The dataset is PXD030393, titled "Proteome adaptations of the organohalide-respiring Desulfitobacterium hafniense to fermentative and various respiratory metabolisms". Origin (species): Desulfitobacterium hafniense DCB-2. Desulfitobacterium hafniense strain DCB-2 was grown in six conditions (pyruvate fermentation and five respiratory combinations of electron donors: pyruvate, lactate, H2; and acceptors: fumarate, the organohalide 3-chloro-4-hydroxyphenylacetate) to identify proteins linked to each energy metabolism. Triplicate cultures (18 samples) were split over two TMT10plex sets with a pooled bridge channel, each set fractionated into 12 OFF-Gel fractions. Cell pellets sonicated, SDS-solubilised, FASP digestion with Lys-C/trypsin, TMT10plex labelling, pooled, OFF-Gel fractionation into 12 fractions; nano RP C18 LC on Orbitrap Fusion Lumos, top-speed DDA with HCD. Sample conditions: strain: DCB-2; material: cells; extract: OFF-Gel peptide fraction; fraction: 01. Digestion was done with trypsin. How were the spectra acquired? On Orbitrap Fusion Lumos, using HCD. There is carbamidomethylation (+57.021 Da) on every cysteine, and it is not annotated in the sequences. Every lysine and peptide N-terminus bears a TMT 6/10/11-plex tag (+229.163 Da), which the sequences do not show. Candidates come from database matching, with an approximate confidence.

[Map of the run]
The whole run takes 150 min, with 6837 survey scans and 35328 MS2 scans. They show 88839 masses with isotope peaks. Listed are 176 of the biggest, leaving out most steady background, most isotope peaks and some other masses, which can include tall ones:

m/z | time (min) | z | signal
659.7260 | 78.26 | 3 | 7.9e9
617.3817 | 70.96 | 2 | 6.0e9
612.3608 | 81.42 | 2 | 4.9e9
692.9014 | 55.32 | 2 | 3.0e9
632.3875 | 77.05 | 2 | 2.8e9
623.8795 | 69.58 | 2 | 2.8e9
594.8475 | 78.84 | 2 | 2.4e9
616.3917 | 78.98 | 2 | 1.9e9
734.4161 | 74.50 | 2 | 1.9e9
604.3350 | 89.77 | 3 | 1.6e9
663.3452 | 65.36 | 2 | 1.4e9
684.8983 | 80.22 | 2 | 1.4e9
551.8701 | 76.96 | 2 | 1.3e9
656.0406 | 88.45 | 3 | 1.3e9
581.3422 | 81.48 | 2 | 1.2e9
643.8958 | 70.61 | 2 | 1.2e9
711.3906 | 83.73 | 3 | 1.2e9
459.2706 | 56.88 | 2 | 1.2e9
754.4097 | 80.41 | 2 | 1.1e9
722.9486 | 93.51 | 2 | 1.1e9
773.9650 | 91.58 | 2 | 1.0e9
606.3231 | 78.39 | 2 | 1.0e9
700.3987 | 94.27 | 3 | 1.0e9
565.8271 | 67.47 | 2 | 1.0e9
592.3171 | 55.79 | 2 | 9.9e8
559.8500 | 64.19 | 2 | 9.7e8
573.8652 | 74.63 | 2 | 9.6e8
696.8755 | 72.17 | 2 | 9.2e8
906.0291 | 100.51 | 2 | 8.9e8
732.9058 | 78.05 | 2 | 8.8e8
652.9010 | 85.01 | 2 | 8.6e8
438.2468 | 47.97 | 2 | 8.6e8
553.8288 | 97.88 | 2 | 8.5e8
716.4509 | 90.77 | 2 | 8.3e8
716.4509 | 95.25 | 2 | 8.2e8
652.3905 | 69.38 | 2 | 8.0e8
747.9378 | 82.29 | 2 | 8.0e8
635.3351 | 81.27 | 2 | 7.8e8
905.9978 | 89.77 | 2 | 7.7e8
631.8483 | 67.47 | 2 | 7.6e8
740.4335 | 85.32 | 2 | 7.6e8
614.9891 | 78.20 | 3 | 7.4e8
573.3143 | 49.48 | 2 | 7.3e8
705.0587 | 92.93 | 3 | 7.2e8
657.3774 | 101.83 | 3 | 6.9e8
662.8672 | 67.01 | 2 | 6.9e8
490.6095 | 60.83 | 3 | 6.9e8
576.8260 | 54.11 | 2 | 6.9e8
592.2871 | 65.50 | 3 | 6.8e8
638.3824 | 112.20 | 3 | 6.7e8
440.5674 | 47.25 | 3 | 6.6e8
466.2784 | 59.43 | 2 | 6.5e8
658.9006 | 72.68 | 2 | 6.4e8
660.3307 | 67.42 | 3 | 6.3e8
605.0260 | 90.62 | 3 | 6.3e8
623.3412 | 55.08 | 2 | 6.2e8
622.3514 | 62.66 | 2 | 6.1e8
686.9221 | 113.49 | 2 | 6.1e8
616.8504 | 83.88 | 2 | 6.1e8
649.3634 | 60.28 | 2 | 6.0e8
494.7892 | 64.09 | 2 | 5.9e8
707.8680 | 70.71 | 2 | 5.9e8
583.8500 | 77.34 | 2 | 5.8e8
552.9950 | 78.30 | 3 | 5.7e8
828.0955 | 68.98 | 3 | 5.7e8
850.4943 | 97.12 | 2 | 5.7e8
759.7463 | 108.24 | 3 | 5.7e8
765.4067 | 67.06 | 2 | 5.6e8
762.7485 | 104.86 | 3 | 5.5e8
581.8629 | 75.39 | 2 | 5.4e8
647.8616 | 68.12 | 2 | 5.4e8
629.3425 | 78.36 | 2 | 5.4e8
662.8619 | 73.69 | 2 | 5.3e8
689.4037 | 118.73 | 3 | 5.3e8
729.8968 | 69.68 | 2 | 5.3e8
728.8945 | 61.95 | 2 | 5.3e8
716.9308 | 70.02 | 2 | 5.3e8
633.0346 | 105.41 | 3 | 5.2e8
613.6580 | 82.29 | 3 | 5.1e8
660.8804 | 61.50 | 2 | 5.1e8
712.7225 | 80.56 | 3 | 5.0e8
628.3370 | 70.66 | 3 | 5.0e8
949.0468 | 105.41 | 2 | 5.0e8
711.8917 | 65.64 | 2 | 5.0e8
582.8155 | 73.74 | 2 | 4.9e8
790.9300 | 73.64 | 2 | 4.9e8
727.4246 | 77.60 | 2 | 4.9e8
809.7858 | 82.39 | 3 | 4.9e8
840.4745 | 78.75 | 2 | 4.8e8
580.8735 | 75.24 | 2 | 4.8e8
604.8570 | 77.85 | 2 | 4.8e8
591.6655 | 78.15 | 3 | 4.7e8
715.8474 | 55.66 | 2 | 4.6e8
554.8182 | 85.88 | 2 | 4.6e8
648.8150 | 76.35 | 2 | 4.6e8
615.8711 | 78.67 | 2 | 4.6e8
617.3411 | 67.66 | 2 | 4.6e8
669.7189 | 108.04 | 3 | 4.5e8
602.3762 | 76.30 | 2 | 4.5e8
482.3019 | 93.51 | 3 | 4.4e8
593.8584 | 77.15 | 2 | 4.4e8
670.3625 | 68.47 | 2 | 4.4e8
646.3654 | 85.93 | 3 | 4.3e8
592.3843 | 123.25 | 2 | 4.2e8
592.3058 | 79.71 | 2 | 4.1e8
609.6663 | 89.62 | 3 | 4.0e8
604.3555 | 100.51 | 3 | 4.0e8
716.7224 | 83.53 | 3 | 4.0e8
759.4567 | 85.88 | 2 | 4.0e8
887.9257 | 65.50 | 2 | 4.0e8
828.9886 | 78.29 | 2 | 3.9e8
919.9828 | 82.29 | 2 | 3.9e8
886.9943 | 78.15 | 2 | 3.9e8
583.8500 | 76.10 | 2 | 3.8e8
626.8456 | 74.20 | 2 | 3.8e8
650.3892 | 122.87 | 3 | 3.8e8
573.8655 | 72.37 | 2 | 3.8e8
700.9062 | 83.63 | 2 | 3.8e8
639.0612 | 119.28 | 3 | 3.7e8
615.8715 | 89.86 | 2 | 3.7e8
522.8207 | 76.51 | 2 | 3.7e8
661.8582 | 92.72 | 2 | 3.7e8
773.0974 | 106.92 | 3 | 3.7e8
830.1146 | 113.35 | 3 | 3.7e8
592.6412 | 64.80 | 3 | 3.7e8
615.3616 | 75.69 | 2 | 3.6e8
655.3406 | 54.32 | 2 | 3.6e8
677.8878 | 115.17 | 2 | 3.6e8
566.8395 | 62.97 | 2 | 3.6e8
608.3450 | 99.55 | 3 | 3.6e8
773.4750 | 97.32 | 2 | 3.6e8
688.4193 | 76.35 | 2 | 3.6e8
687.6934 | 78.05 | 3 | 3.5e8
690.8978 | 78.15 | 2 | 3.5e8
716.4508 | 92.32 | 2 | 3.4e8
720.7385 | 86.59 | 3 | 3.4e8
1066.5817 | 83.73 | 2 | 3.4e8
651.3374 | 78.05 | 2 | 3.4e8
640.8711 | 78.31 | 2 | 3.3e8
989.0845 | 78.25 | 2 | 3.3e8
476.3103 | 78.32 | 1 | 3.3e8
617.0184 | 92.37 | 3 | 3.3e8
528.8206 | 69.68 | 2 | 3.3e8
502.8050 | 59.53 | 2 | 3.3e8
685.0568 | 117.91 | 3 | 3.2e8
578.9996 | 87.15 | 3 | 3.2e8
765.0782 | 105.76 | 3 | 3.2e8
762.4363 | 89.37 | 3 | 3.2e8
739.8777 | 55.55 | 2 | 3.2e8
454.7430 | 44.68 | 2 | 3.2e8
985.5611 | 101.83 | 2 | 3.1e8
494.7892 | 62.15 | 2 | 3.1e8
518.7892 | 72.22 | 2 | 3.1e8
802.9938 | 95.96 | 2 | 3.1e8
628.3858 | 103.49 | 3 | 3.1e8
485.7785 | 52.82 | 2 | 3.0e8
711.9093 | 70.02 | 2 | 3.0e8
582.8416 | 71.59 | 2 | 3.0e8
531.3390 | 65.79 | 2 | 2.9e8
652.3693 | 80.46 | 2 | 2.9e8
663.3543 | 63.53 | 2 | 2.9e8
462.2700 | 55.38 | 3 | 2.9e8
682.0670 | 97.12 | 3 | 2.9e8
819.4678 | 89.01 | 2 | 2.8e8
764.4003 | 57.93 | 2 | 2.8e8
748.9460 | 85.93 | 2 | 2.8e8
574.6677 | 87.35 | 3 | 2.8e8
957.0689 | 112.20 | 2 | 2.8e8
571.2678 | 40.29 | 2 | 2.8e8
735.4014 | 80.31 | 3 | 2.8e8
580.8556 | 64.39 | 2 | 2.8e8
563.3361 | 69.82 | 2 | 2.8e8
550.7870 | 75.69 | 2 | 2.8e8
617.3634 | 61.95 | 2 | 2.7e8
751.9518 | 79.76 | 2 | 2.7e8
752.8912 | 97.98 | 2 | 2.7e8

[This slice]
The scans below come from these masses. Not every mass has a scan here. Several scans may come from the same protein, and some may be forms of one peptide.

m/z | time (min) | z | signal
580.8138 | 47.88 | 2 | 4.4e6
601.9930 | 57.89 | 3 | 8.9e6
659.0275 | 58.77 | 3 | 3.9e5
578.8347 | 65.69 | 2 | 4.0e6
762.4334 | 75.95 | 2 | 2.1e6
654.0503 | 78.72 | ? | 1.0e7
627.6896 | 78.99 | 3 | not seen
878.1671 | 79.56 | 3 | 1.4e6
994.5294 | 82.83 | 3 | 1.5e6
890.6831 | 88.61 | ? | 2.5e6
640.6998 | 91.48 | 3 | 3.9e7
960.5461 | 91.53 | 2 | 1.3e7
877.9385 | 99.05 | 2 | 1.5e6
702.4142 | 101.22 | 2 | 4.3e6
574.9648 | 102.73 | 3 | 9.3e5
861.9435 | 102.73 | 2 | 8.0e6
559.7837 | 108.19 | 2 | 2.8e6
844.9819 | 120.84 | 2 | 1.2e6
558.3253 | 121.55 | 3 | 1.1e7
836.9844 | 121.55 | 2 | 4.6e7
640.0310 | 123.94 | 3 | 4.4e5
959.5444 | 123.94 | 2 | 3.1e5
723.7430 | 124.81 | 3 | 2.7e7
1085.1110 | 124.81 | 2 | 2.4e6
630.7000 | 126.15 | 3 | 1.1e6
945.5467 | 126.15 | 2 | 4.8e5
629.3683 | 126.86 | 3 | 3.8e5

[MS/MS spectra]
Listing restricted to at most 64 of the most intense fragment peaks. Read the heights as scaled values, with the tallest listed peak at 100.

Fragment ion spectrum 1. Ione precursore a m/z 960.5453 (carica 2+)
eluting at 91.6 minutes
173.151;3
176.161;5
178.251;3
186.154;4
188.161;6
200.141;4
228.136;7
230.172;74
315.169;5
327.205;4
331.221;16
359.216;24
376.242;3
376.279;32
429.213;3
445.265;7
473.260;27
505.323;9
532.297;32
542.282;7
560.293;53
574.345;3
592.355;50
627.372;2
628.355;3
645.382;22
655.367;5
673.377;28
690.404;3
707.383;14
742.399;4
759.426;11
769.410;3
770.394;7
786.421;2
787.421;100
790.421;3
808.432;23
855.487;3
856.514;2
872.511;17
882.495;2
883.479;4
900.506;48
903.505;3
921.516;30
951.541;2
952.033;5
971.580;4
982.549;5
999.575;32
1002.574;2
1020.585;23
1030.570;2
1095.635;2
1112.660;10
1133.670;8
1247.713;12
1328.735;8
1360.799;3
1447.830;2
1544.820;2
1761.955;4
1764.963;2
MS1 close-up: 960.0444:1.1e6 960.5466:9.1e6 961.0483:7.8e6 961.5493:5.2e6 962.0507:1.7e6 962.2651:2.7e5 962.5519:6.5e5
Top hit: ENSINIVLTDSEK
Conf.: 99%
Ions assigned: 787.421 = b5, 230.172 = cleaved tag, 560.293 = b3, 592.355 = y3, 900.506 = b6, 999.575 = b7, 532.297 = a3, 376.279 = y1, 921.516 = y6, 673.377 = b4, 473.260 = b2, 359.216 = b1, 1020.585 = y7, 808.432 = y5, 645.382 = a4, 872.511 = a6, 331.221 = a1, 707.383 = y4, 1247.713 = y9, 759.426 = a5, 1112.660 = b8, 505.323 = y2, 1328.735 = b10, 1133.670 = y8, 228.136 = int(IN), 770.394 = b5-NH3, 445.265 = a2, 542.282 = b3-H2O, 315.169 = int(NSI), 982.549 = b7-NH3, 655.367 = b4-H2O, 952.033 = p-NH3++, 200.141 = int(IN-CO), 971.580 = a7, 883.479 = b6-NH3, 327.205 = int(NIV), 1360.799 = y10, 903.505 = y6-H2O, 429.213 = int(NSIN), 769.410 = b5-H2O, 790.421 = y5-H2O, 574.345 = y3-H2O, 1002.574 = y7-H2O, 1095.635 = b8-NH3, 1447.830 = y11, 1544.820 = b12, 882.495 = b6-H2O, 951.541 = p-H2O++

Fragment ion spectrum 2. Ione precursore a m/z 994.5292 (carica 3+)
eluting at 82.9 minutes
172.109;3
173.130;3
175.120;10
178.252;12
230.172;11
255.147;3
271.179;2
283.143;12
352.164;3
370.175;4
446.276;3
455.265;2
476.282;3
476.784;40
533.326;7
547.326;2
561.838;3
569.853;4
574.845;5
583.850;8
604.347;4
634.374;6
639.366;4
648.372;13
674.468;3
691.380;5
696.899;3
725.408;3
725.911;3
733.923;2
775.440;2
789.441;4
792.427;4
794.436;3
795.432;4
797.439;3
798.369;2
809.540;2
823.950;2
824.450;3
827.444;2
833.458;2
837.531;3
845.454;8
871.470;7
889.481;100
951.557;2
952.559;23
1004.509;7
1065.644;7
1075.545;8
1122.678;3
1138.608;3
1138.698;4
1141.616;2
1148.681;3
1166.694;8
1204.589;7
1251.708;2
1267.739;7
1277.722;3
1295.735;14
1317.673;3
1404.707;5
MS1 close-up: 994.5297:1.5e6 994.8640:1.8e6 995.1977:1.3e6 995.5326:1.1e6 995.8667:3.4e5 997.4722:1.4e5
Top hit: SKYDLTEPGQSLEADPTSGTSALR
Conf.: 99%
Ions assigned: 889.481 = y9, 476.784 = b4++, 952.559 = b4, 1295.735 = b7, 648.372 = b7++, 283.143 = int(PGQ), 230.172 = cleaved tag, 175.120 = y1, 583.850 = b6++, 1075.545 = y11, 1166.694 = b6, 1065.644 = b5, 1204.589 = y12, 871.470 = y9-H2O, 533.326 = b5++, 1004.509 = y10, 1267.739 = a7, 691.380 = y7, 574.845 = b6-H2O++, 1404.707 = y14, 792.427 = y8, 604.347 = y6, 370.175 = int(PGQS), 639.366 = b7-H2O++, 1138.698 = a6, 789.441 = b10++, 1148.681 = b6-H2O, 1317.673 = y13, 696.899 = b8++, 725.911 = b9++ isotope, 725.408 = b9++, 446.276 = y4, 837.531 = b3, 674.468 = b2, 1277.722 = b7-H2O, 824.450 = b11-NH3++, 271.179 = y2-NH3, 823.950 = b11-H2O++, 809.540 = a3, 547.326 = y5

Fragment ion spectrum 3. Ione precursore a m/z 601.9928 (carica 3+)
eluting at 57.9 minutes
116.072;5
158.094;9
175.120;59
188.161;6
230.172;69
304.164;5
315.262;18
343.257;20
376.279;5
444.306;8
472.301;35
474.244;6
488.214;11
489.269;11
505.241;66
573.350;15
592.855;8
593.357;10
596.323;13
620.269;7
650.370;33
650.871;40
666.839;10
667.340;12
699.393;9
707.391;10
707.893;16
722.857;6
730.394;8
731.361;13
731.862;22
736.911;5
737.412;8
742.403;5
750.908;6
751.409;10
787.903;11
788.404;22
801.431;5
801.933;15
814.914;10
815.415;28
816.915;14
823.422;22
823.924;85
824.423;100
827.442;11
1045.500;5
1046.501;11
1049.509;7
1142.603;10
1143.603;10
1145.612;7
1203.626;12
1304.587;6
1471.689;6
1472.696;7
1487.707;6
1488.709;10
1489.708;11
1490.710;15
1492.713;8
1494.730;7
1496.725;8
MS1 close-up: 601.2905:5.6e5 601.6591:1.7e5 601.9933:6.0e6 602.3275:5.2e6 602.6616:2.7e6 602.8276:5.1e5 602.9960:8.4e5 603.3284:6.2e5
Top hit: IEEPEKDNSER
Conf.: 99%
Ions assigned: 230.172 = cleaved tag, 505.241 = y4, 175.120 = y1, 650.871 = b7++ isotope, 472.301 = b2, 650.370 = b7++, 731.862 = y10++ isotope, 343.257 = b1, 315.262 = a1, 707.893 = b8++ isotope, 573.350 = a3, 731.361 = y10++, 596.323 = p-NH3+++, 667.340 = y9++ isotope, 1203.626 = y8, 488.214 = y4-NH3, 489.269 = y6++, 827.442 = b5, 751.409 = b9++ isotope, 666.839 = y9++, 707.391 = b8++, 593.357 = b6++ isotope, 158.094 = y1-NH3, 699.393 = int(PEKD), 592.855 = b6++, 444.306 = a2, 620.269 = y5, 750.908 = b9++, 304.164 = y2

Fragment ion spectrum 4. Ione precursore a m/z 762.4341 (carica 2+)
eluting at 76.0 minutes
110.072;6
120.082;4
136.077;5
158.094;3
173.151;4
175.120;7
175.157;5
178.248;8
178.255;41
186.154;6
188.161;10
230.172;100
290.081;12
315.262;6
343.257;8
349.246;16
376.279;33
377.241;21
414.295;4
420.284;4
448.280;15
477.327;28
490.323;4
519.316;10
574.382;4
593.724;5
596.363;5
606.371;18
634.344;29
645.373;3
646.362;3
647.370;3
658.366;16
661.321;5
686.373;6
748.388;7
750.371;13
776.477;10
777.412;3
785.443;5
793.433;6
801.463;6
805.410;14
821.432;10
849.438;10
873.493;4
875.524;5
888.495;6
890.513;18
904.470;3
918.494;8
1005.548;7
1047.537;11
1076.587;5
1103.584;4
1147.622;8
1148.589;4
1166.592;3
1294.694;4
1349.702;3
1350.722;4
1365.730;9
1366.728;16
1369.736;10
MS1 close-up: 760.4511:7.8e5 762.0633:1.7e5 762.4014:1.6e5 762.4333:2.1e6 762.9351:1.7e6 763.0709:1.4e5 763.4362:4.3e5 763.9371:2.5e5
Top hit: FAADNGIETK
Conf.: 99%
Ions assigned: 230.172 = cleaved tag, 376.279 = y1, 634.344 = b4, 477.327 = y2, 377.241 = b1, 890.513 = y6, 606.371 = y3, 349.246 = a1, 448.280 = b2, 805.410 = b6, 1047.537 = b8, 776.477 = y5, 519.316 = b3, 918.494 = b7, 1147.622 = y9, 748.388 = b5, 1005.548 = y7, 1076.587 = y8, 420.284 = a2, 873.493 = y6-NH3, 1148.589 = b9, 120.082 = immonium F, 777.412 = a6

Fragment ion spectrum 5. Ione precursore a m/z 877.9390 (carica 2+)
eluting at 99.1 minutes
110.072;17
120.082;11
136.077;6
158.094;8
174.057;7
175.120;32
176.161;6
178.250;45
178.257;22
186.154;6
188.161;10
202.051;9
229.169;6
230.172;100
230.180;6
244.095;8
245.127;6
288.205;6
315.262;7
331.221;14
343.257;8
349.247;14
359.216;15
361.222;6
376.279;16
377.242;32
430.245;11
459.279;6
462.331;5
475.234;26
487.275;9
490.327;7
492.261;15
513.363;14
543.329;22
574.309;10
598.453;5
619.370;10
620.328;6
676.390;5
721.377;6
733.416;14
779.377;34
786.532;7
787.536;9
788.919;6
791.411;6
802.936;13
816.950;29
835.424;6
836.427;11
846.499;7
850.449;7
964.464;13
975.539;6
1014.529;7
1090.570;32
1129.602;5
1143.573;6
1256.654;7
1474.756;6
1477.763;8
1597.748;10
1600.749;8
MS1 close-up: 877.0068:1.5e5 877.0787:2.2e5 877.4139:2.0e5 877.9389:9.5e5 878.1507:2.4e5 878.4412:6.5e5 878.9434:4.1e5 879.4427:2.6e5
Top hit: EQSFNELADW[+31.9898]VR
Conf.: 90%
Ions assigned: 230.172 = cleaved tag, 175.120 = y1, 475.234 = y3-NH3, 359.216 = b1, 492.261 = y3, 331.221 = a1, 964.464 = b6, 120.082 = immonium F, 574.309 = b3, 487.275 = b2, 158.094 = y1-NH3, 791.411 = y6, 459.279 = a2, 721.377 = b4, 835.424 = b5

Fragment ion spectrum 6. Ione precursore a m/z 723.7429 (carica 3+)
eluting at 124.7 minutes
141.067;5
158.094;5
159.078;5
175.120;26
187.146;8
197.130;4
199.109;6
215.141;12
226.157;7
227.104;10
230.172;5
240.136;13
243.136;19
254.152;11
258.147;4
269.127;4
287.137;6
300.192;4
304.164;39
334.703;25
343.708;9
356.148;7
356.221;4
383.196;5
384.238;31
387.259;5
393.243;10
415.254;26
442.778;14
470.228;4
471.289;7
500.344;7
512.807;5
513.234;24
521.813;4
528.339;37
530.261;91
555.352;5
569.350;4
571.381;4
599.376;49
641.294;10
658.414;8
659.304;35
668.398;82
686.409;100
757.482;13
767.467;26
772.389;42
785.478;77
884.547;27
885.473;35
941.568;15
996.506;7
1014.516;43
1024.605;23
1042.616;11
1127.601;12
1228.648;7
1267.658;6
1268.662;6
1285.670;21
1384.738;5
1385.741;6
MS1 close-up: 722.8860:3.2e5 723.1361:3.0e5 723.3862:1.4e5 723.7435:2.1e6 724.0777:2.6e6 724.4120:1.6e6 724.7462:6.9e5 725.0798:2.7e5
Top hit: GGALASVVGTLELLEPEER
Conf.: 99%
Ions assigned: 686.409 = b6, 530.261 = y4, 668.398 = b6-H2O, 785.478 = b7, 599.376 = b5, 1014.516 = y8, 772.389 = y6, 304.164 = y2, 528.339 = b4, 659.304 = y5, 885.473 = y7, 884.547 = b8, 175.120 = y1, 415.254 = b3, 767.467 = b7-H2O, 513.234 = y4-NH3, 1024.605 = b10-H2O, 1285.670 = y11, 243.136 = int(LE), 941.568 = b9, 757.482 = a7, 240.136 = int(ASV-H2O), 215.141 = int(TL), 1127.601 = y9, 1042.616 = b10, 227.104 = int(EP), 641.294 = y5-H2O, 187.146 = int(TL-CO), 658.414 = a6, 500.344 = a4, 996.506 = y8-H2O, 356.148 = int(EPE), 1228.648 = y10, 287.137 = y2-NH3, 1267.658 = y11-H2O, 1268.662 = y11-H2O isotope, 1385.741 = y12 isotope, 199.109 = int(EP-CO), 230.172 = cleaved tag, 158.094 = y1-NH3, 387.259 = a3, 159.078 = int(AS), 141.067 = int(AS-H2O), 1384.738 = y12, 571.381 = a5, 258.147 = int(ASV), 356.221 = int(LEL), 197.130 = int(TL-H2O)

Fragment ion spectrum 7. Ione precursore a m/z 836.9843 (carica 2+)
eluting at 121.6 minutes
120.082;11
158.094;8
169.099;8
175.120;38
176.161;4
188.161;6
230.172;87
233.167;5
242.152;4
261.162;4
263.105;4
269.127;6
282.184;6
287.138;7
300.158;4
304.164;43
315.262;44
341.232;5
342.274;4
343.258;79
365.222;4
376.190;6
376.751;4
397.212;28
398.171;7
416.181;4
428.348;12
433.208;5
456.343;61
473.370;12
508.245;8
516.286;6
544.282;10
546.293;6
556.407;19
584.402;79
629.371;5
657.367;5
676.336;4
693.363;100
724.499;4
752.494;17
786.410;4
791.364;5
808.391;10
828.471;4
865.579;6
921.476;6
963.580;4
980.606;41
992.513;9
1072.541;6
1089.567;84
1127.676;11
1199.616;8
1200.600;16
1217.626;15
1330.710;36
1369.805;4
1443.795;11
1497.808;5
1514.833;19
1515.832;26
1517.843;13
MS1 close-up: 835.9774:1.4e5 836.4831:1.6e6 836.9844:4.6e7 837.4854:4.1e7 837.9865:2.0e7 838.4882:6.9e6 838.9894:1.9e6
Top hit: LLQPALDFLEER
Conf.: 99%
Ions assigned: 693.363 = y5, 230.172 = cleaved tag, 1089.567 = y9, 584.402 = b3, 343.258 = b1, 456.343 = b2, 315.262 = a1, 304.164 = y2, 980.606 = b7, 175.120 = y1, 1330.710 = y11, 397.212 = int(PALD), 556.407 = a3, 752.494 = b5, 1200.600 = y10-NH3, 1217.626 = y10, 428.348 = a2, 120.082 = immonium F, 1127.676 = b8, 808.391 = y6, 544.282 = int(PALDF), 992.513 = y8, 158.094 = y1-NH3, 169.099 = int(PA), 1199.616 = y10-H2O, 287.138 = y2-NH3, 546.293 = y4, 376.190 = int(LDF), 282.184 = int(PAL), 865.579 = b6, 1072.541 = y9-NH3, 921.476 = y7, 233.167 = int(FL-CO), 657.367 = int(PALDFL), 433.208 = y3, 791.364 = y6-NH3, 724.499 = a5, 300.158 = int(ALD), 261.162 = int(FL), 963.580 = b7-NH3, 1369.805 = b10, 828.471 = p-NH3++, 242.152 = int(LQ), 416.181 = y3-NH3, 263.105 = int(DF), 676.336 = y5-NH3

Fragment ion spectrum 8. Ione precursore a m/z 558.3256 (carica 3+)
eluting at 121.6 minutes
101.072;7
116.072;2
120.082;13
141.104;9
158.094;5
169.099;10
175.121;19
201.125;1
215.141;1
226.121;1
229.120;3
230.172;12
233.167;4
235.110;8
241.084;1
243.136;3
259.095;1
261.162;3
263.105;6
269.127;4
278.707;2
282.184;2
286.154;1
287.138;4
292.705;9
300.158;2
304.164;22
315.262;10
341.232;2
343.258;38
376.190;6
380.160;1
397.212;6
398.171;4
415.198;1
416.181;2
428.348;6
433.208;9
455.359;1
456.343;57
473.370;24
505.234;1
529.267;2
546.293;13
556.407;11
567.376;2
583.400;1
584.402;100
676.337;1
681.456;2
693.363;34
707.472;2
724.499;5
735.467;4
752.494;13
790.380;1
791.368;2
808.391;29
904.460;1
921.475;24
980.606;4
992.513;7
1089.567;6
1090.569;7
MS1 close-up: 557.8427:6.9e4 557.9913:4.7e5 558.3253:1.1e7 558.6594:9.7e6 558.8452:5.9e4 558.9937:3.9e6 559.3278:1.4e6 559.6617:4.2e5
The same neutral mass as scan 7, in a different charge state and at about the same time. Shared peaks include scan 7's y2, y3, y4, y5, y6, y7, y8 and y9.
Top hit: LLQPALDFLEER
Conf.: 99%
Ions assigned: 584.402 = b3, 456.343 = b2, 343.258 = b1, 693.363 = y5, 808.391 = y6, 921.475 = y7, 304.164 = y2, 175.121 = y1, 120.082 = immonium F, 546.293 = y4, 752.494 = b5, 230.172 = cleaved tag, 556.407 = a3, 315.262 = a1, 169.099 = int(PA), 141.104 = int(PA-CO), 433.208 = y3, 235.110 = int(DF-CO), 1090.569 = y9 isotope, 992.513 = y8, 101.072 = immonium Q, 1089.567 = y9, 376.190 = int(LDF), 263.105 = int(DF), 397.212 = int(PALD), 428.348 = a2, 158.094 = y1-NH3, 724.499 = a5, 287.138 = y2-NH3, 233.167 = int(FL-CO), 735.467 = b5-NH3, 980.606 = b7, 229.120 = int(LD), 243.136 = int(LE), 261.162 = int(FL), 567.376 = b3-NH3, 416.181 = y3-NH3, 529.267 = y4-NH3, 681.456 = b4, 282.184 = int(PAL), 791.368 = y6-NH3, 300.158 = int(ALD), 415.198 = y3-H2O, 259.095 = int(EE), 215.141 = int(LE-CO), 505.234 = int(DFLE), 241.084 = int(EE-H2O), 676.337 = y5-NH3, 790.380 = y6-H2O, 201.125 = int(LD-CO), 226.121 = int(QP), 286.154 = y2-H2O

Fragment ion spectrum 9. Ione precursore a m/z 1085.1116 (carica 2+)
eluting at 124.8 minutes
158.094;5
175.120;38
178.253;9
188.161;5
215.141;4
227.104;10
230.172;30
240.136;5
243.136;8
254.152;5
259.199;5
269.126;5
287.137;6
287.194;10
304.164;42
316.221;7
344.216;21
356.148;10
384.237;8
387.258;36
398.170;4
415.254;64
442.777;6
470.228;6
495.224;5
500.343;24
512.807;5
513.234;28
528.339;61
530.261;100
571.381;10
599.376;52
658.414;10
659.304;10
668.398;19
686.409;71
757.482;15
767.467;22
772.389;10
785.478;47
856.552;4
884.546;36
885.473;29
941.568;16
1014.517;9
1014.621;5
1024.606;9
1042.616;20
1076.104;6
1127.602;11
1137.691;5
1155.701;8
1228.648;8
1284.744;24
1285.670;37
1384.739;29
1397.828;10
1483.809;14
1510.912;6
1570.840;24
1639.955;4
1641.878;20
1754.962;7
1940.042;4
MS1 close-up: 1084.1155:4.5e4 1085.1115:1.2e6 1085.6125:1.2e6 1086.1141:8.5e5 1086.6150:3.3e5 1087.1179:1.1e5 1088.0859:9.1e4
The same neutral mass as scan 6, at another charge and at about the same time. Recurring here: scan 6's y5, y6, y7, y8, y9, y10, y11 and y12.
Top hit: GGALASVVGTLELLEPEER
Conf.: 99%
Ions assigned: 530.261 = y4, 686.409 = b6, 415.254 = b3, 528.339 = b4, 599.376 = b5, 785.478 = b7, 304.164 = y2, 175.120 = y1, 1285.670 = y11, 884.546 = b8, 387.258 = a3, 230.172 = cleaved tag, 885.473 = y7, 1384.739 = y12, 513.234 = y4-NH3, 1284.744 = b12, 1570.840 = y14, 500.343 = a4, 767.467 = b7-H2O, 344.216 = b2, 1641.878 = y15, 1042.616 = b10, 668.398 = b6-H2O, 941.568 = b9, 757.482 = a7, 1483.809 = y13, 1127.602 = y9, 772.389 = y6, 1397.828 = b13, 287.194 = b1, 227.104 = int(EP), 571.381 = a5, 659.304 = y5, 356.148 = int(EPE), 658.414 = a6, 1024.606 = b10-H2O, 1014.517 = y8, 1228.648 = y10, 243.136 = int(LE), 1155.701 = b11, 1754.962 = y16, 316.221 = a2, 287.137 = y2-NH3, 1510.912 = b14, 1076.104 = p-H2O++, 1137.691 = b11-H2O, 259.199 = a1, 158.094 = y1-NH3, 1014.621 = a10, 1639.955 = b15, 215.141 = int(TL), 856.552 = a8

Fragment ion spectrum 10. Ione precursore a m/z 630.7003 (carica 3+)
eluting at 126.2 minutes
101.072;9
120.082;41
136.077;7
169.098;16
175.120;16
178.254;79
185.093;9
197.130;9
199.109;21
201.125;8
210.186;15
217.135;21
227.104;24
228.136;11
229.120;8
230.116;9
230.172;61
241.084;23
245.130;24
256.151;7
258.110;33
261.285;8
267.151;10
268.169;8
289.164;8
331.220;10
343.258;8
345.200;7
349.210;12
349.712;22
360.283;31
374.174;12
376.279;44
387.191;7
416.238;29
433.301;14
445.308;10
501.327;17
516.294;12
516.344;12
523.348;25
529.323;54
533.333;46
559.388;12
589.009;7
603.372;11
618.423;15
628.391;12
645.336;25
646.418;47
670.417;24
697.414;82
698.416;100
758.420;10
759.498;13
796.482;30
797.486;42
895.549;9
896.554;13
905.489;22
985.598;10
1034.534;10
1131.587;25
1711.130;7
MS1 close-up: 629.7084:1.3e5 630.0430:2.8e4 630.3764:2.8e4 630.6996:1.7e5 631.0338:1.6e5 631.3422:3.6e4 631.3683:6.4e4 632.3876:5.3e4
Top hit: IW[+3.9949]ILPEFIEQVNR
Conf.: 90%
Ions assigned: 230.172 = cleaved tag, 646.418 = b3, 533.333 = b2, 120.082 = immonium F, 645.336 = y5, 1131.587 = y9, 905.489 = y7, 175.120 = y1, 618.423 = a3, 759.498 = b4, 516.294 = y4, 374.174 = int(PEF), 985.598 = b6, 758.420 = y6, 1034.534 = y8, 101.072 = immonium Q, 343.258 = b1, 289.164 = y2

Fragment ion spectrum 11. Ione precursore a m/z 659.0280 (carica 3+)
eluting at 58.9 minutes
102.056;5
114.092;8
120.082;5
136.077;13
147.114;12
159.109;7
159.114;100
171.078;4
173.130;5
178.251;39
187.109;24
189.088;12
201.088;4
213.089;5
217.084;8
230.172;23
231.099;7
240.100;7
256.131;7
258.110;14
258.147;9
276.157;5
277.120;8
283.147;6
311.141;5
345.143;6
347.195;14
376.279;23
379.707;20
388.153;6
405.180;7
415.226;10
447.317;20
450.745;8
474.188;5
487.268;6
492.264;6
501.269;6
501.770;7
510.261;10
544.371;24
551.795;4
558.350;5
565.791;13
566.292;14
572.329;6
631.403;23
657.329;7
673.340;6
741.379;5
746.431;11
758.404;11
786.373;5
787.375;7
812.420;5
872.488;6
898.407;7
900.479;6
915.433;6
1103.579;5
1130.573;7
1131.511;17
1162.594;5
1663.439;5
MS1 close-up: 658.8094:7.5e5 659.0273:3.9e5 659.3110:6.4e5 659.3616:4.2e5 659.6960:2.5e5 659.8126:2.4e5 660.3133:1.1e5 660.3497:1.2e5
Top hit: RGAEDAATEVDSPAK
Conf.: 99%
Ions assigned: 544.371 = y3, 631.403 = y4, 230.172 = cleaved tag, 376.279 = y1, 447.317 = y2, 379.707 = b5++, 566.292 = b9++ isotope, 258.110 = int(GAE), 565.791 = b9++, 758.404 = b5, 746.431 = y5, 415.226 = b6++, 450.745 = b7++, 1130.573 = b9, 256.131 = int(SPA), 240.100 = int(GAE-H2O), 872.488 = a7, 492.264 = b8-H2O++, 900.479 = b7, 501.269 = b8++, 812.420 = b6-NH3, 741.379 = b5-NH3, 102.056 = immonium E

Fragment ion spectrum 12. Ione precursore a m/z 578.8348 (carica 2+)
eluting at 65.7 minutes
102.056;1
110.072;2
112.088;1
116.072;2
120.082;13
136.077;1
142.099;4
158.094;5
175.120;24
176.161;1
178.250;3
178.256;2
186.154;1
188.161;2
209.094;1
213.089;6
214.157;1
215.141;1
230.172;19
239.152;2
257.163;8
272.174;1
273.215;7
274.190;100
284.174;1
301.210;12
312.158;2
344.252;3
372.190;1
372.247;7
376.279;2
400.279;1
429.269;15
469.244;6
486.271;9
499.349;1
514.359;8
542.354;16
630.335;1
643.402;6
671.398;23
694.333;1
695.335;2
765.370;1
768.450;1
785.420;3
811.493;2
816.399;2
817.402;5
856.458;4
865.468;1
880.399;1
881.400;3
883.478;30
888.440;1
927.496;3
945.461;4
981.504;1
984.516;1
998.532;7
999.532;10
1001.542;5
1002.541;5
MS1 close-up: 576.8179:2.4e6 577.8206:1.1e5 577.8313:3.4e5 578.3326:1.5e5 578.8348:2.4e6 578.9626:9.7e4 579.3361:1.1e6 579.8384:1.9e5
Top hit: AAGLEPDVR
Conf.: 99%
Ions assigned: 274.190 = y2, 883.478 = b7, 175.120 = y1, 671.398 = b5, 230.172 = cleaved tag, 542.354 = b4, 429.269 = b3, 301.210 = b1, 486.271 = y4, 514.359 = a4, 257.163 = y2-NH3, 372.247 = b2, 273.215 = a1, 213.089 = int(PD), 643.402 = a5, 469.244 = y4-NH3, 158.094 = y1-NH3, 856.458 = y8, 344.252 = a2, 785.420 = y7, 312.158 = int(PDV), 865.468 = b7-H2O, 768.450 = b6, 112.088 = immonium R-NH3, 102.056 = immonium E, 372.190 = y3-NH3

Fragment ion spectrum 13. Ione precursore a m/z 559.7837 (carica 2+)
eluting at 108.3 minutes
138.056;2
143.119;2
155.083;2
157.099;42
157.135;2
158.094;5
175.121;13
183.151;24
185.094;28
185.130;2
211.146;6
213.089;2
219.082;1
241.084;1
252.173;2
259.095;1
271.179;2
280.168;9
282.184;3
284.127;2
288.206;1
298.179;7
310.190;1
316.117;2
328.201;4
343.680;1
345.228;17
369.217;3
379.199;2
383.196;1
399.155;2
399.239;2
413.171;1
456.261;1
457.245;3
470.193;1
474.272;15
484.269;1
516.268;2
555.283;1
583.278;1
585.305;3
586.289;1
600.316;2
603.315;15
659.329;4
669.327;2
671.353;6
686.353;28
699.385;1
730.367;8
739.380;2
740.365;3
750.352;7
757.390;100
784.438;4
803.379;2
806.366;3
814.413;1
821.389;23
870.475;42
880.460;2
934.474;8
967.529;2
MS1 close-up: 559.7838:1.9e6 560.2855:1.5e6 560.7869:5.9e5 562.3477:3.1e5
Top hit: unidentified

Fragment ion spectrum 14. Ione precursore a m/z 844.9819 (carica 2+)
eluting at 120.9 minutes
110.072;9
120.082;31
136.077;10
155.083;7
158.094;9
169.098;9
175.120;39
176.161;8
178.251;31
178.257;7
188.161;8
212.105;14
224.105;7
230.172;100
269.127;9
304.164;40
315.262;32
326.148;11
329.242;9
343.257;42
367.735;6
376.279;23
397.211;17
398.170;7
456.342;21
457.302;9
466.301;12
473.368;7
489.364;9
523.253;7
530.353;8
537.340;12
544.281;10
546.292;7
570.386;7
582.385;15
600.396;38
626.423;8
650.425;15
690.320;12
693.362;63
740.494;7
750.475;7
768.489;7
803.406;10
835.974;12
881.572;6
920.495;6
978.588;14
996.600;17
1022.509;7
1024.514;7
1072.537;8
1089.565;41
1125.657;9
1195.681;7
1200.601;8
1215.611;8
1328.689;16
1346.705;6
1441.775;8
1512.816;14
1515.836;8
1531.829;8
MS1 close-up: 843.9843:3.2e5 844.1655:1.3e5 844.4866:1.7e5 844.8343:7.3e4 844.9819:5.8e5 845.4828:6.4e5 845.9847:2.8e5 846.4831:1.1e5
Top hit: no confident match

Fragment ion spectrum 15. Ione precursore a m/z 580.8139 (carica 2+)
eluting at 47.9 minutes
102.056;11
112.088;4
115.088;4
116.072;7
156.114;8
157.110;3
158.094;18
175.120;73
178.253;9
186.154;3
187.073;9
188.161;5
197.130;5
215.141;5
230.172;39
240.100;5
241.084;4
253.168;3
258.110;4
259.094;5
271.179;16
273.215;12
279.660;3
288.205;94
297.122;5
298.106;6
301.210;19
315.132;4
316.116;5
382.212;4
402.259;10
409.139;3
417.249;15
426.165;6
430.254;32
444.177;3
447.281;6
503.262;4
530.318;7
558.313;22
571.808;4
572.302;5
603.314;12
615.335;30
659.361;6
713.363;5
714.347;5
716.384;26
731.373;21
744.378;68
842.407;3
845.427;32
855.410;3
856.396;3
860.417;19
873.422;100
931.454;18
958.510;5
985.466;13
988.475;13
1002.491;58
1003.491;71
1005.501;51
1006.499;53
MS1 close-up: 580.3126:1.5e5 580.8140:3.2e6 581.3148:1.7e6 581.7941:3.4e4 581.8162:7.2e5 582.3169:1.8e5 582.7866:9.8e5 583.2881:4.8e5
Top hit: AEQGEEIR
Conf.: 99%
Ions assigned: 873.422 = b6, 288.205 = y2, 175.120 = y1, 744.378 = b5, 230.172 = cleaved tag, 845.427 = a6, 430.254 = b2, 615.335 = b4, 716.384 = a5, 558.313 = b3, 731.373 = y6, 301.210 = b1, 860.417 = y7, 158.094 = y1-NH3, 271.179 = y2-NH3, 417.249 = y3, 273.215 = a1, 603.314 = y5, 102.056 = immonium E, 402.259 = a2, 187.073 = int(GE), 530.318 = a3, 298.106 = int(GEE-H2O), 714.347 = y6-NH3, 316.116 = int(GEE), 713.363 = y6-H2O, 259.094 = int(EE), 297.122 = int(EQG-H2O), 240.100 = int(EQ-H2O), 572.302 = p-NH3++, 241.084 = int(EE-H2O), 112.088 = immonium R-NH3, 571.808 = p-H2O++, 315.132 = int(EQG), 258.110 = int(EQ), 444.177 = int(EQGE), 855.410 = b6-H2O, 157.110 = y1-H2O, 842.407 = y7-H2O, 856.396 = b6-NH3

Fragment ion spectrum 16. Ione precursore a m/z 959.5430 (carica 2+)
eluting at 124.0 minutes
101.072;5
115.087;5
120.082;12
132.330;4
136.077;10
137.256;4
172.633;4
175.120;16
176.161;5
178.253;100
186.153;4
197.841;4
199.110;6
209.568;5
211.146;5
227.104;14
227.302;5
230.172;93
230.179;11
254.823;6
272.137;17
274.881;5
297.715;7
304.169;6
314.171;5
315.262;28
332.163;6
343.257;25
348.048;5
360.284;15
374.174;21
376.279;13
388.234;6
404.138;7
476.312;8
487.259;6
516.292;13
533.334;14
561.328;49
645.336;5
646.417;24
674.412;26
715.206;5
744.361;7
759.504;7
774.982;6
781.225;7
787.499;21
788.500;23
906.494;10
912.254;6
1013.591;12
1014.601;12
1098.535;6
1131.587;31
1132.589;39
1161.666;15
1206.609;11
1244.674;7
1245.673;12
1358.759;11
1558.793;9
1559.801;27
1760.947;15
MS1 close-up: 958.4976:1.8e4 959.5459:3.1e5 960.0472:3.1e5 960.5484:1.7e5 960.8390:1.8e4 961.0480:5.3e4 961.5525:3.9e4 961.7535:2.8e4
Compared with scan 10, the neutral mass is about 27.99 Da heavier. The peaks in common include that scan's b1, y1, y4, y5 and y9. Shifted by that mass: scan 10's b2 to 561.328, b3 to 674.412, b4 to 787.499, b6 to 1013.591.
Top hit: IW[+31.9898]ILPEFIEQVNR
Conf.: 90%
Ions assigned: 230.172 = cleaved tag, 561.328 = b2, 1132.589 = y9 isotope, 1131.587 = y9, 315.262 = a1, 674.412 = b3, 343.257 = b1, 646.417 = a3, 374.174 = int(PEF), 787.499 = b4, 272.137 = y2-NH3, 175.120 = y1, 533.334 = a2, 516.292 = y4, 120.082 = immonium F, 1014.601 = b6 isotope, 1013.591 = b6, 1558.793 = y12-NH3, 1244.674 = y10, 759.504 = a4, 744.361 = int(PEFIEQ), 388.234 = y3, 487.259 = int(LPEF), 645.336 = y5, 101.072 = immonium Q

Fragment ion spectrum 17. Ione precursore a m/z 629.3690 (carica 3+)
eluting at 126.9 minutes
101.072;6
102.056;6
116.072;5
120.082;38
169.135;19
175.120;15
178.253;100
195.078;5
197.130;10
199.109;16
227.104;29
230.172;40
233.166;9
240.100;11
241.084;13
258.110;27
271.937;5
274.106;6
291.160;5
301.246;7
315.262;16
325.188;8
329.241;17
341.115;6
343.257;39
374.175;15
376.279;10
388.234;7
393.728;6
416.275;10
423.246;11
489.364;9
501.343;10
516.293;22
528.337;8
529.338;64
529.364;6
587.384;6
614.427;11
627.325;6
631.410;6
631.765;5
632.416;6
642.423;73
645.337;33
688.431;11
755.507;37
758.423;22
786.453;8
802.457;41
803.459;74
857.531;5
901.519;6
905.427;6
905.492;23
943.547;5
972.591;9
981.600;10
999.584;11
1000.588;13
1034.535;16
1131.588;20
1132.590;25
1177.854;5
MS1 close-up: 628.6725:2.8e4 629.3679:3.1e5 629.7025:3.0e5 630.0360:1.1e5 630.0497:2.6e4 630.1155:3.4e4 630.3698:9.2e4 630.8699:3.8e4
Compared with scan 10, this peptide measures about 3.99 Da lighter. The peaks in common include scan 10's b1, y1, y4, y5, y6, y7, y8 and y9. Shifted by that mass: scan 10's b2 to 529.338, b3 to 642.423, b4 to 755.507, b6 to 981.600.
Top hit: IWILPEFIEQVNR
Conf.: 99%
Ions assigned: 642.423 = b3, 529.338 = b2, 230.172 = cleaved tag, 343.257 = b1, 120.082 = immonium F, 755.507 = b4, 645.337 = y5, 227.104 = int(PE), 258.110 = int(EQ), 1132.590 = y9 isotope, 905.492 = y7, 758.423 = y6, 516.293 = y4, 1131.588 = y9, 199.109 = int(PE-CO), 315.262 = a1, 1034.535 = y8, 374.175 = int(PEF), 175.120 = y1, 240.100 = int(EQ-H2O), 614.427 = a3, 981.600 = b6, 501.343 = a2, 388.234 = y3, 627.325 = y5-H2O, 101.072 = immonium Q, 102.056 = immonium E, 943.547 = p++

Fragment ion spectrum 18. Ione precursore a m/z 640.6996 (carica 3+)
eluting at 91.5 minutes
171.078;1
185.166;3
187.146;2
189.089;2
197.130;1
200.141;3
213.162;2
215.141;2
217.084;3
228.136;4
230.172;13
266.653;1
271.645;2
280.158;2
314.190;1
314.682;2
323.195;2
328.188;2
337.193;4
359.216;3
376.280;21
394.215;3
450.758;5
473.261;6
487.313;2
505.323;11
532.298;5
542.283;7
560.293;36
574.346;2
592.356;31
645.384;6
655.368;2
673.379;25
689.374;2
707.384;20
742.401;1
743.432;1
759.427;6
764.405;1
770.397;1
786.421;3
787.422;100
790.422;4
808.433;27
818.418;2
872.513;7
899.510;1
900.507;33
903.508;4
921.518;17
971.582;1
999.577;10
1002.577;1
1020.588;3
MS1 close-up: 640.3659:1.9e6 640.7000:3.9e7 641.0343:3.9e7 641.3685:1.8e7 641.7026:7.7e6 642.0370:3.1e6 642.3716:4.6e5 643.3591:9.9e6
The same neutral mass as scan 1, at another charge and at about the same time. Shared peaks include scan 1's b7, y1, y2, y3, y4, y5, y6 and y7.
Top hit: ENSINIVLTDSEK
Conf.: 99%
Ions assigned: 787.422 = b5, 560.293 = b3, 900.507 = b6, 592.356 = y3, 808.433 = y5, 673.379 = b4, 376.280 = y1, 707.384 = y4, 921.518 = y6, 230.172 = cleaved tag, 505.323 = y2, 999.577 = b7, 872.513 = a6, 542.283 = b3-H2O, 759.427 = a5, 645.384 = a4, 473.261 = b2, 532.298 = a3, 903.508 = y6-H2O, 228.136 = int(IN), 790.422 = y5-H2O, 200.141 = int(IN-CO), 1020.588 = y7, 359.216 = b1, 185.166 = int(IV-CO), 217.084 = int(TD), 574.346 = y3-H2O, 655.368 = b4-H2O, 689.374 = y4-H2O, 213.162 = int(IV), 215.141 = int(LT), 187.146 = int(LT-CO), 487.313 = y2-H2O, 189.089 = int(TD-CO), 770.397 = b5-NH3, 1002.577 = y7-H2O, 197.130 = int(LT-H2O), 971.582 = a7

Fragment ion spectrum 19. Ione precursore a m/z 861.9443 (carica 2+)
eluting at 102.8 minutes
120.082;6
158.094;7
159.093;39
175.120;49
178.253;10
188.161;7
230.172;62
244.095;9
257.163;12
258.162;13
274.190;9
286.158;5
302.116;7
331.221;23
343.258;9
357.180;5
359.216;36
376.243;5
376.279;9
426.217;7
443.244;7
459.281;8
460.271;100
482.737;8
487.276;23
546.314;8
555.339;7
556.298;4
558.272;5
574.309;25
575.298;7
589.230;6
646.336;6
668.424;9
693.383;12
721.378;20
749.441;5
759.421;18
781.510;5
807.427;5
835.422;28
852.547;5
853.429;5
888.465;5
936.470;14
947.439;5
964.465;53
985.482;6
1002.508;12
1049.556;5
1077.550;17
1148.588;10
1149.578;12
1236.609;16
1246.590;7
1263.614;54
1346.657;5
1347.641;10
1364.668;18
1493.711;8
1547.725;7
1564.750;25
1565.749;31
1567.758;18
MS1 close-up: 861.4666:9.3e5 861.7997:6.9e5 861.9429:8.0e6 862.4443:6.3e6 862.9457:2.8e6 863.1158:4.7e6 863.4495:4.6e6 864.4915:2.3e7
Relative to scan 5, this peptide measures about 31.99 Da lighter. Shared peaks include that scan's b1, b2, b3, b4, b5, b6 and y1. Shifted by that mass: scan 5's y3 to 460.271, y6 to 759.421.
Top hit: EQSFNELADWVR
Conf.: 99%
Ions assigned: 460.271 = y3, 230.172 = cleaved tag, 1263.614 = b9, 964.465 = b6, 175.120 = y1, 159.093 = immonium W, 359.216 = b1, 835.422 = b5, 574.309 = b3, 487.276 = b2, 331.221 = a1, 721.378 = b4, 759.421 = y6, 1364.668 = y11, 1077.550 = b7, 1236.609 = y10, 936.470 = a6, 258.162 = int(WV-CO), 257.163 = y2-NH3, 693.383 = a4, 1149.578 = y9, 1002.508 = y8, 1148.588 = b8, 1347.641 = y11-NH3, 274.190 = y2, 244.095 = int(NE), 459.281 = a2, 546.314 = a3, 443.244 = y3-NH3, 1246.590 = b9-NH3, 302.116 = int(DW), 158.094 = y1-NH3, 575.298 = y4, 646.336 = y5, 985.482 = y8-NH3, 120.082 = immonium F, 947.439 = b6-NH3, 853.429 = p-NH3++, 1049.556 = a7, 558.272 = y4-NH3, 888.465 = y7, 807.427 = a5, 1346.657 = y11-H2O, 286.158 = int(WV), 357.180 = int(NEL), 556.298 = b3-H2O

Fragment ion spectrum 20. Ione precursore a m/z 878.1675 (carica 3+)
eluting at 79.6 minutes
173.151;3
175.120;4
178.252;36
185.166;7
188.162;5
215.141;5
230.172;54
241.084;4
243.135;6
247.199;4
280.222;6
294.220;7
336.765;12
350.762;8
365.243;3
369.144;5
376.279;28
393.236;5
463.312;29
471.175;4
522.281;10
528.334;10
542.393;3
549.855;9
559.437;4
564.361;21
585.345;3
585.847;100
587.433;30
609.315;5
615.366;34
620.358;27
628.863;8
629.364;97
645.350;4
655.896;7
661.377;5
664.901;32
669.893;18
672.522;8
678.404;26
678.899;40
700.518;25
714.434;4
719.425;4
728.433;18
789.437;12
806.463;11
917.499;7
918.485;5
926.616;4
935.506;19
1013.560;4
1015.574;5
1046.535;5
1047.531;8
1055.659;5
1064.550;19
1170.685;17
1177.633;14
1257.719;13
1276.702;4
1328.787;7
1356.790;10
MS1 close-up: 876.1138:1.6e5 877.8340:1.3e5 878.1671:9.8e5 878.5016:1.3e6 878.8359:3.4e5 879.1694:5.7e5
Top hit: KIPEEDSVVLEEQNTSK
Conf.: 99%
Ions assigned: 585.847 = b6++, 629.364 = b7++, 230.172 = cleaved tag, 678.899 = b8++, 587.433 = b1, 463.312 = y2, 376.279 = y1, 620.358 = b7-H2O++, 678.404 = y4, 700.518 = b2, 564.361 = y3, 935.506 = y6, 1064.550 = y7, 669.893 = b8-H2O++, 728.433 = b9++, 1170.685 = b6, 1177.633 = y8, 1257.719 = b7, 789.437 = y5-NH3, 806.463 = y5, 1356.790 = b8, 528.334 = b5++, 350.762 = b2++, 672.522 = a2, 1047.531 = y7-NH3, 294.220 = b1++, 917.499 = y6-H2O, 1328.787 = a8, 243.135 = int(LE), 918.485 = y6-NH3, 215.141 = int(LE-CO), 1046.535 = y7-H2O, 661.377 = y4-NH3, 1055.659 = b5, 1276.702 = y9, 559.437 = a1, 471.175 = int(PEED), 719.425 = b9-H2O++, 926.616 = b4

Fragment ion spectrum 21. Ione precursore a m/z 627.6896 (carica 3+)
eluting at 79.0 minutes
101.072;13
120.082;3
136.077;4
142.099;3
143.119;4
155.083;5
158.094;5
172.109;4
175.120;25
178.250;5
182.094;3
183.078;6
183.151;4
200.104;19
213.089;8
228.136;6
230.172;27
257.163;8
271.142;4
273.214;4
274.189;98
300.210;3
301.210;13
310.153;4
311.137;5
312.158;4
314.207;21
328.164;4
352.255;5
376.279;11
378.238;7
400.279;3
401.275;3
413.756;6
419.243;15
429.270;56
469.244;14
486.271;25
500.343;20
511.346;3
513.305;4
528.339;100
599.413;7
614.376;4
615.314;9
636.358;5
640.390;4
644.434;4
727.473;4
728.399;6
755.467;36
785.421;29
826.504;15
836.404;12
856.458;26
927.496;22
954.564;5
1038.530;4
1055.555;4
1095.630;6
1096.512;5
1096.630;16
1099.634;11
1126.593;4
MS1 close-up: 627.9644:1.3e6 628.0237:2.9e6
Relative to scan 12, the neutral mass is about 724.39 Da heavier. The peaks in common include scan 12's b1, y1, y2, y4, y7 and y8. Shifted by that mass: scan 12's b2 to 1096.630 (b9 here).
Top hit: AQVVQAQAAGLEPDVR
Conf.: 99%
Ions assigned: 528.339 = b3, 274.189 = y2, 429.270 = b2, 755.467 = b5, 785.421 = y7, 230.172 = cleaved tag, 856.458 = y8, 175.120 = y1, 486.271 = y4, 927.496 = y9, 500.343 = a3, 200.104 = int(QA), 1096.630 = b9, 826.504 = b6, 469.244 = y4-NH3, 301.210 = b1, 101.072 = immonium Q, 615.314 = y5, 213.089 = int(PD), 257.163 = y2-NH3, 228.136 = int(QV), 728.399 = y6, 954.564 = b7, 158.094 = y1-NH3, 273.214 = a1, 1055.555 = y10, 312.158 = int(PDV), 172.109 = int(QA-CO), 1038.530 = y10-NH3, 328.164 = int(QAQ), 727.473 = a5, 1126.593 = y11, 271.142 = int(AQA), 401.275 = a2

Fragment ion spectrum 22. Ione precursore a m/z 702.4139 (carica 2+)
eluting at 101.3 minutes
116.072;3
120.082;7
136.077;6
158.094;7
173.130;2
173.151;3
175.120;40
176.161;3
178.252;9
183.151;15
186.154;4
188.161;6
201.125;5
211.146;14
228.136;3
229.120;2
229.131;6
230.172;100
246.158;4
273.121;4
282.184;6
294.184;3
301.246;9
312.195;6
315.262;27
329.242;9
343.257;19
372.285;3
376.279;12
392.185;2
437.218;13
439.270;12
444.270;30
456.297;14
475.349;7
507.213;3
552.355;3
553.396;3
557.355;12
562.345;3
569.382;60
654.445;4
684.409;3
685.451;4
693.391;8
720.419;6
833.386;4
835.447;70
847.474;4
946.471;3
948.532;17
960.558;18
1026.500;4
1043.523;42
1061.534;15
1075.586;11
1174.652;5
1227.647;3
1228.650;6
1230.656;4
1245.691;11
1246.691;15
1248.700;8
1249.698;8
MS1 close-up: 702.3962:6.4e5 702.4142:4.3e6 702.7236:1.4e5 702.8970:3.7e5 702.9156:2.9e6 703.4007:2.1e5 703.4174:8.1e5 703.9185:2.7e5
Top hit: VDIYDIPIAR
Conf.: 99%
Ions assigned: 230.172 = cleaved tag, 835.447 = b5, 569.382 = y5, 175.120 = y1, 444.270 = b2, 960.558 = y8, 948.532 = b6, 183.151 = int(IP-CO), 211.146 = int(IP), 456.297 = y4, 557.355 = b3, 439.270 = y4-NH3, 1075.586 = y9, 329.242 = b1, 301.246 = a1, 158.094 = y1-NH3, 720.419 = b4, 136.077 = immonium Y, 229.131 = y2-NH3, 282.184 = int(PIA), 201.125 = int(DI-CO), 246.158 = y2, 847.474 = y7, 507.213 = int(DIYD), 684.409 = y6, 552.355 = y5-NH3, 229.120 = int(DI), 392.185 = int(DIY)

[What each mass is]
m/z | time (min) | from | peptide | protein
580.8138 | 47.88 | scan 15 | AEQGEEIR | scpA
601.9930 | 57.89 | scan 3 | IEEPEKDNSER | OmpA/MotB domain protein (B8FTW5)
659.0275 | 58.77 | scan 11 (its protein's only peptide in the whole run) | RGAEDAATEVDSPAK | addA (rests on one peptide)
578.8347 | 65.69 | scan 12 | AAGLEPDVR | cobQ
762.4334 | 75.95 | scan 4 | FAADNGIETK | OmpA/MotB domain protein (B8FTW5)
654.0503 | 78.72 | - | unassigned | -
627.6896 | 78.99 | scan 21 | AQVVQAQAAGLEPDVR | cobQ
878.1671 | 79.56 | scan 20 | KIPEEDSVVLEEQNTSK | cobQ
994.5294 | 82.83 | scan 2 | SKYDLTEPGQSLEADPTSGTSALR | OmpA/MotB domain protein (B8FTW5)
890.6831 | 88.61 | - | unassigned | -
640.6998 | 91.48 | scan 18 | ENSINIVLTDSEK | Uncharacterized protein (B8FX14)
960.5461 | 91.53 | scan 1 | ENSINIVLTDSEK | Uncharacterized protein (B8FX14)
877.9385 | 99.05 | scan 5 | EQSFNELADW[+31.9898]VR | cobQ
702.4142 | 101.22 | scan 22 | VDIYDIPIAR | scpA
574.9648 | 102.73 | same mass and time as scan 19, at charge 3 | EQSFNELADWVR | cobQ
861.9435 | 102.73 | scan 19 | EQSFNELADWVR | cobQ
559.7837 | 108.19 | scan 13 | unassigned | -
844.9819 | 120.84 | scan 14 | unassigned | -
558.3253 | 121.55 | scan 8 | LLQPALDFLEER | cobQ
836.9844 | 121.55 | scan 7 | LLQPALDFLEER | cobQ
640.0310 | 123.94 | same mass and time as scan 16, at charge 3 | IW[+31.9898]ILPEFIEQVNR | Uncharacterized protein (B8FX14)
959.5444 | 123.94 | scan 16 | IW[+31.9898]ILPEFIEQVNR | Uncharacterized protein (B8FX14)
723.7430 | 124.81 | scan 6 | GGALASVVGTLELLEPEER | cobQ
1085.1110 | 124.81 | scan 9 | GGALASVVGTLELLEPEER | cobQ
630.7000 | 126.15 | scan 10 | IW[+3.9949]ILPEFIEQVNR | Uncharacterized protein (B8FX14)
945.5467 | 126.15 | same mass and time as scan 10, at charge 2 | IW[+3.9949]ILPEFIEQVNR | Uncharacterized protein (B8FX14)
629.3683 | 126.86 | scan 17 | IWILPEFIEQVNR | Uncharacterized protein (B8FX14)

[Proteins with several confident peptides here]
- Scans 1, 10, 16, 17 and 18: 2 peptides of Uncharacterized protein (Dhaf_0837, B8FX14). These scans cover residues 42-54 and 129-141 of its 234 residues.
- Scans 2, 3 and 4: 3 peptides of OmpA/MotB domain protein (Dhaf_4200, B8FTW5). These scans cover residues 6-16, 118-127 and 252-275 of its 275 residues.
- Scans 5, 6, 7, 8, 9, 12, 19, 20 and 21: 6 peptides of Cobyric acid synthase (cobQ, B8G242). These scans cover residues 63-78, 175-193, 210-221, 237-253 and 486-497 of its 514 residues.
- Scans 15 and 22: 2 peptides of Segregation and condensation protein A (scpA, B8FPL1). These scans cover residues 38-47 and 171-178 of its 261 residues.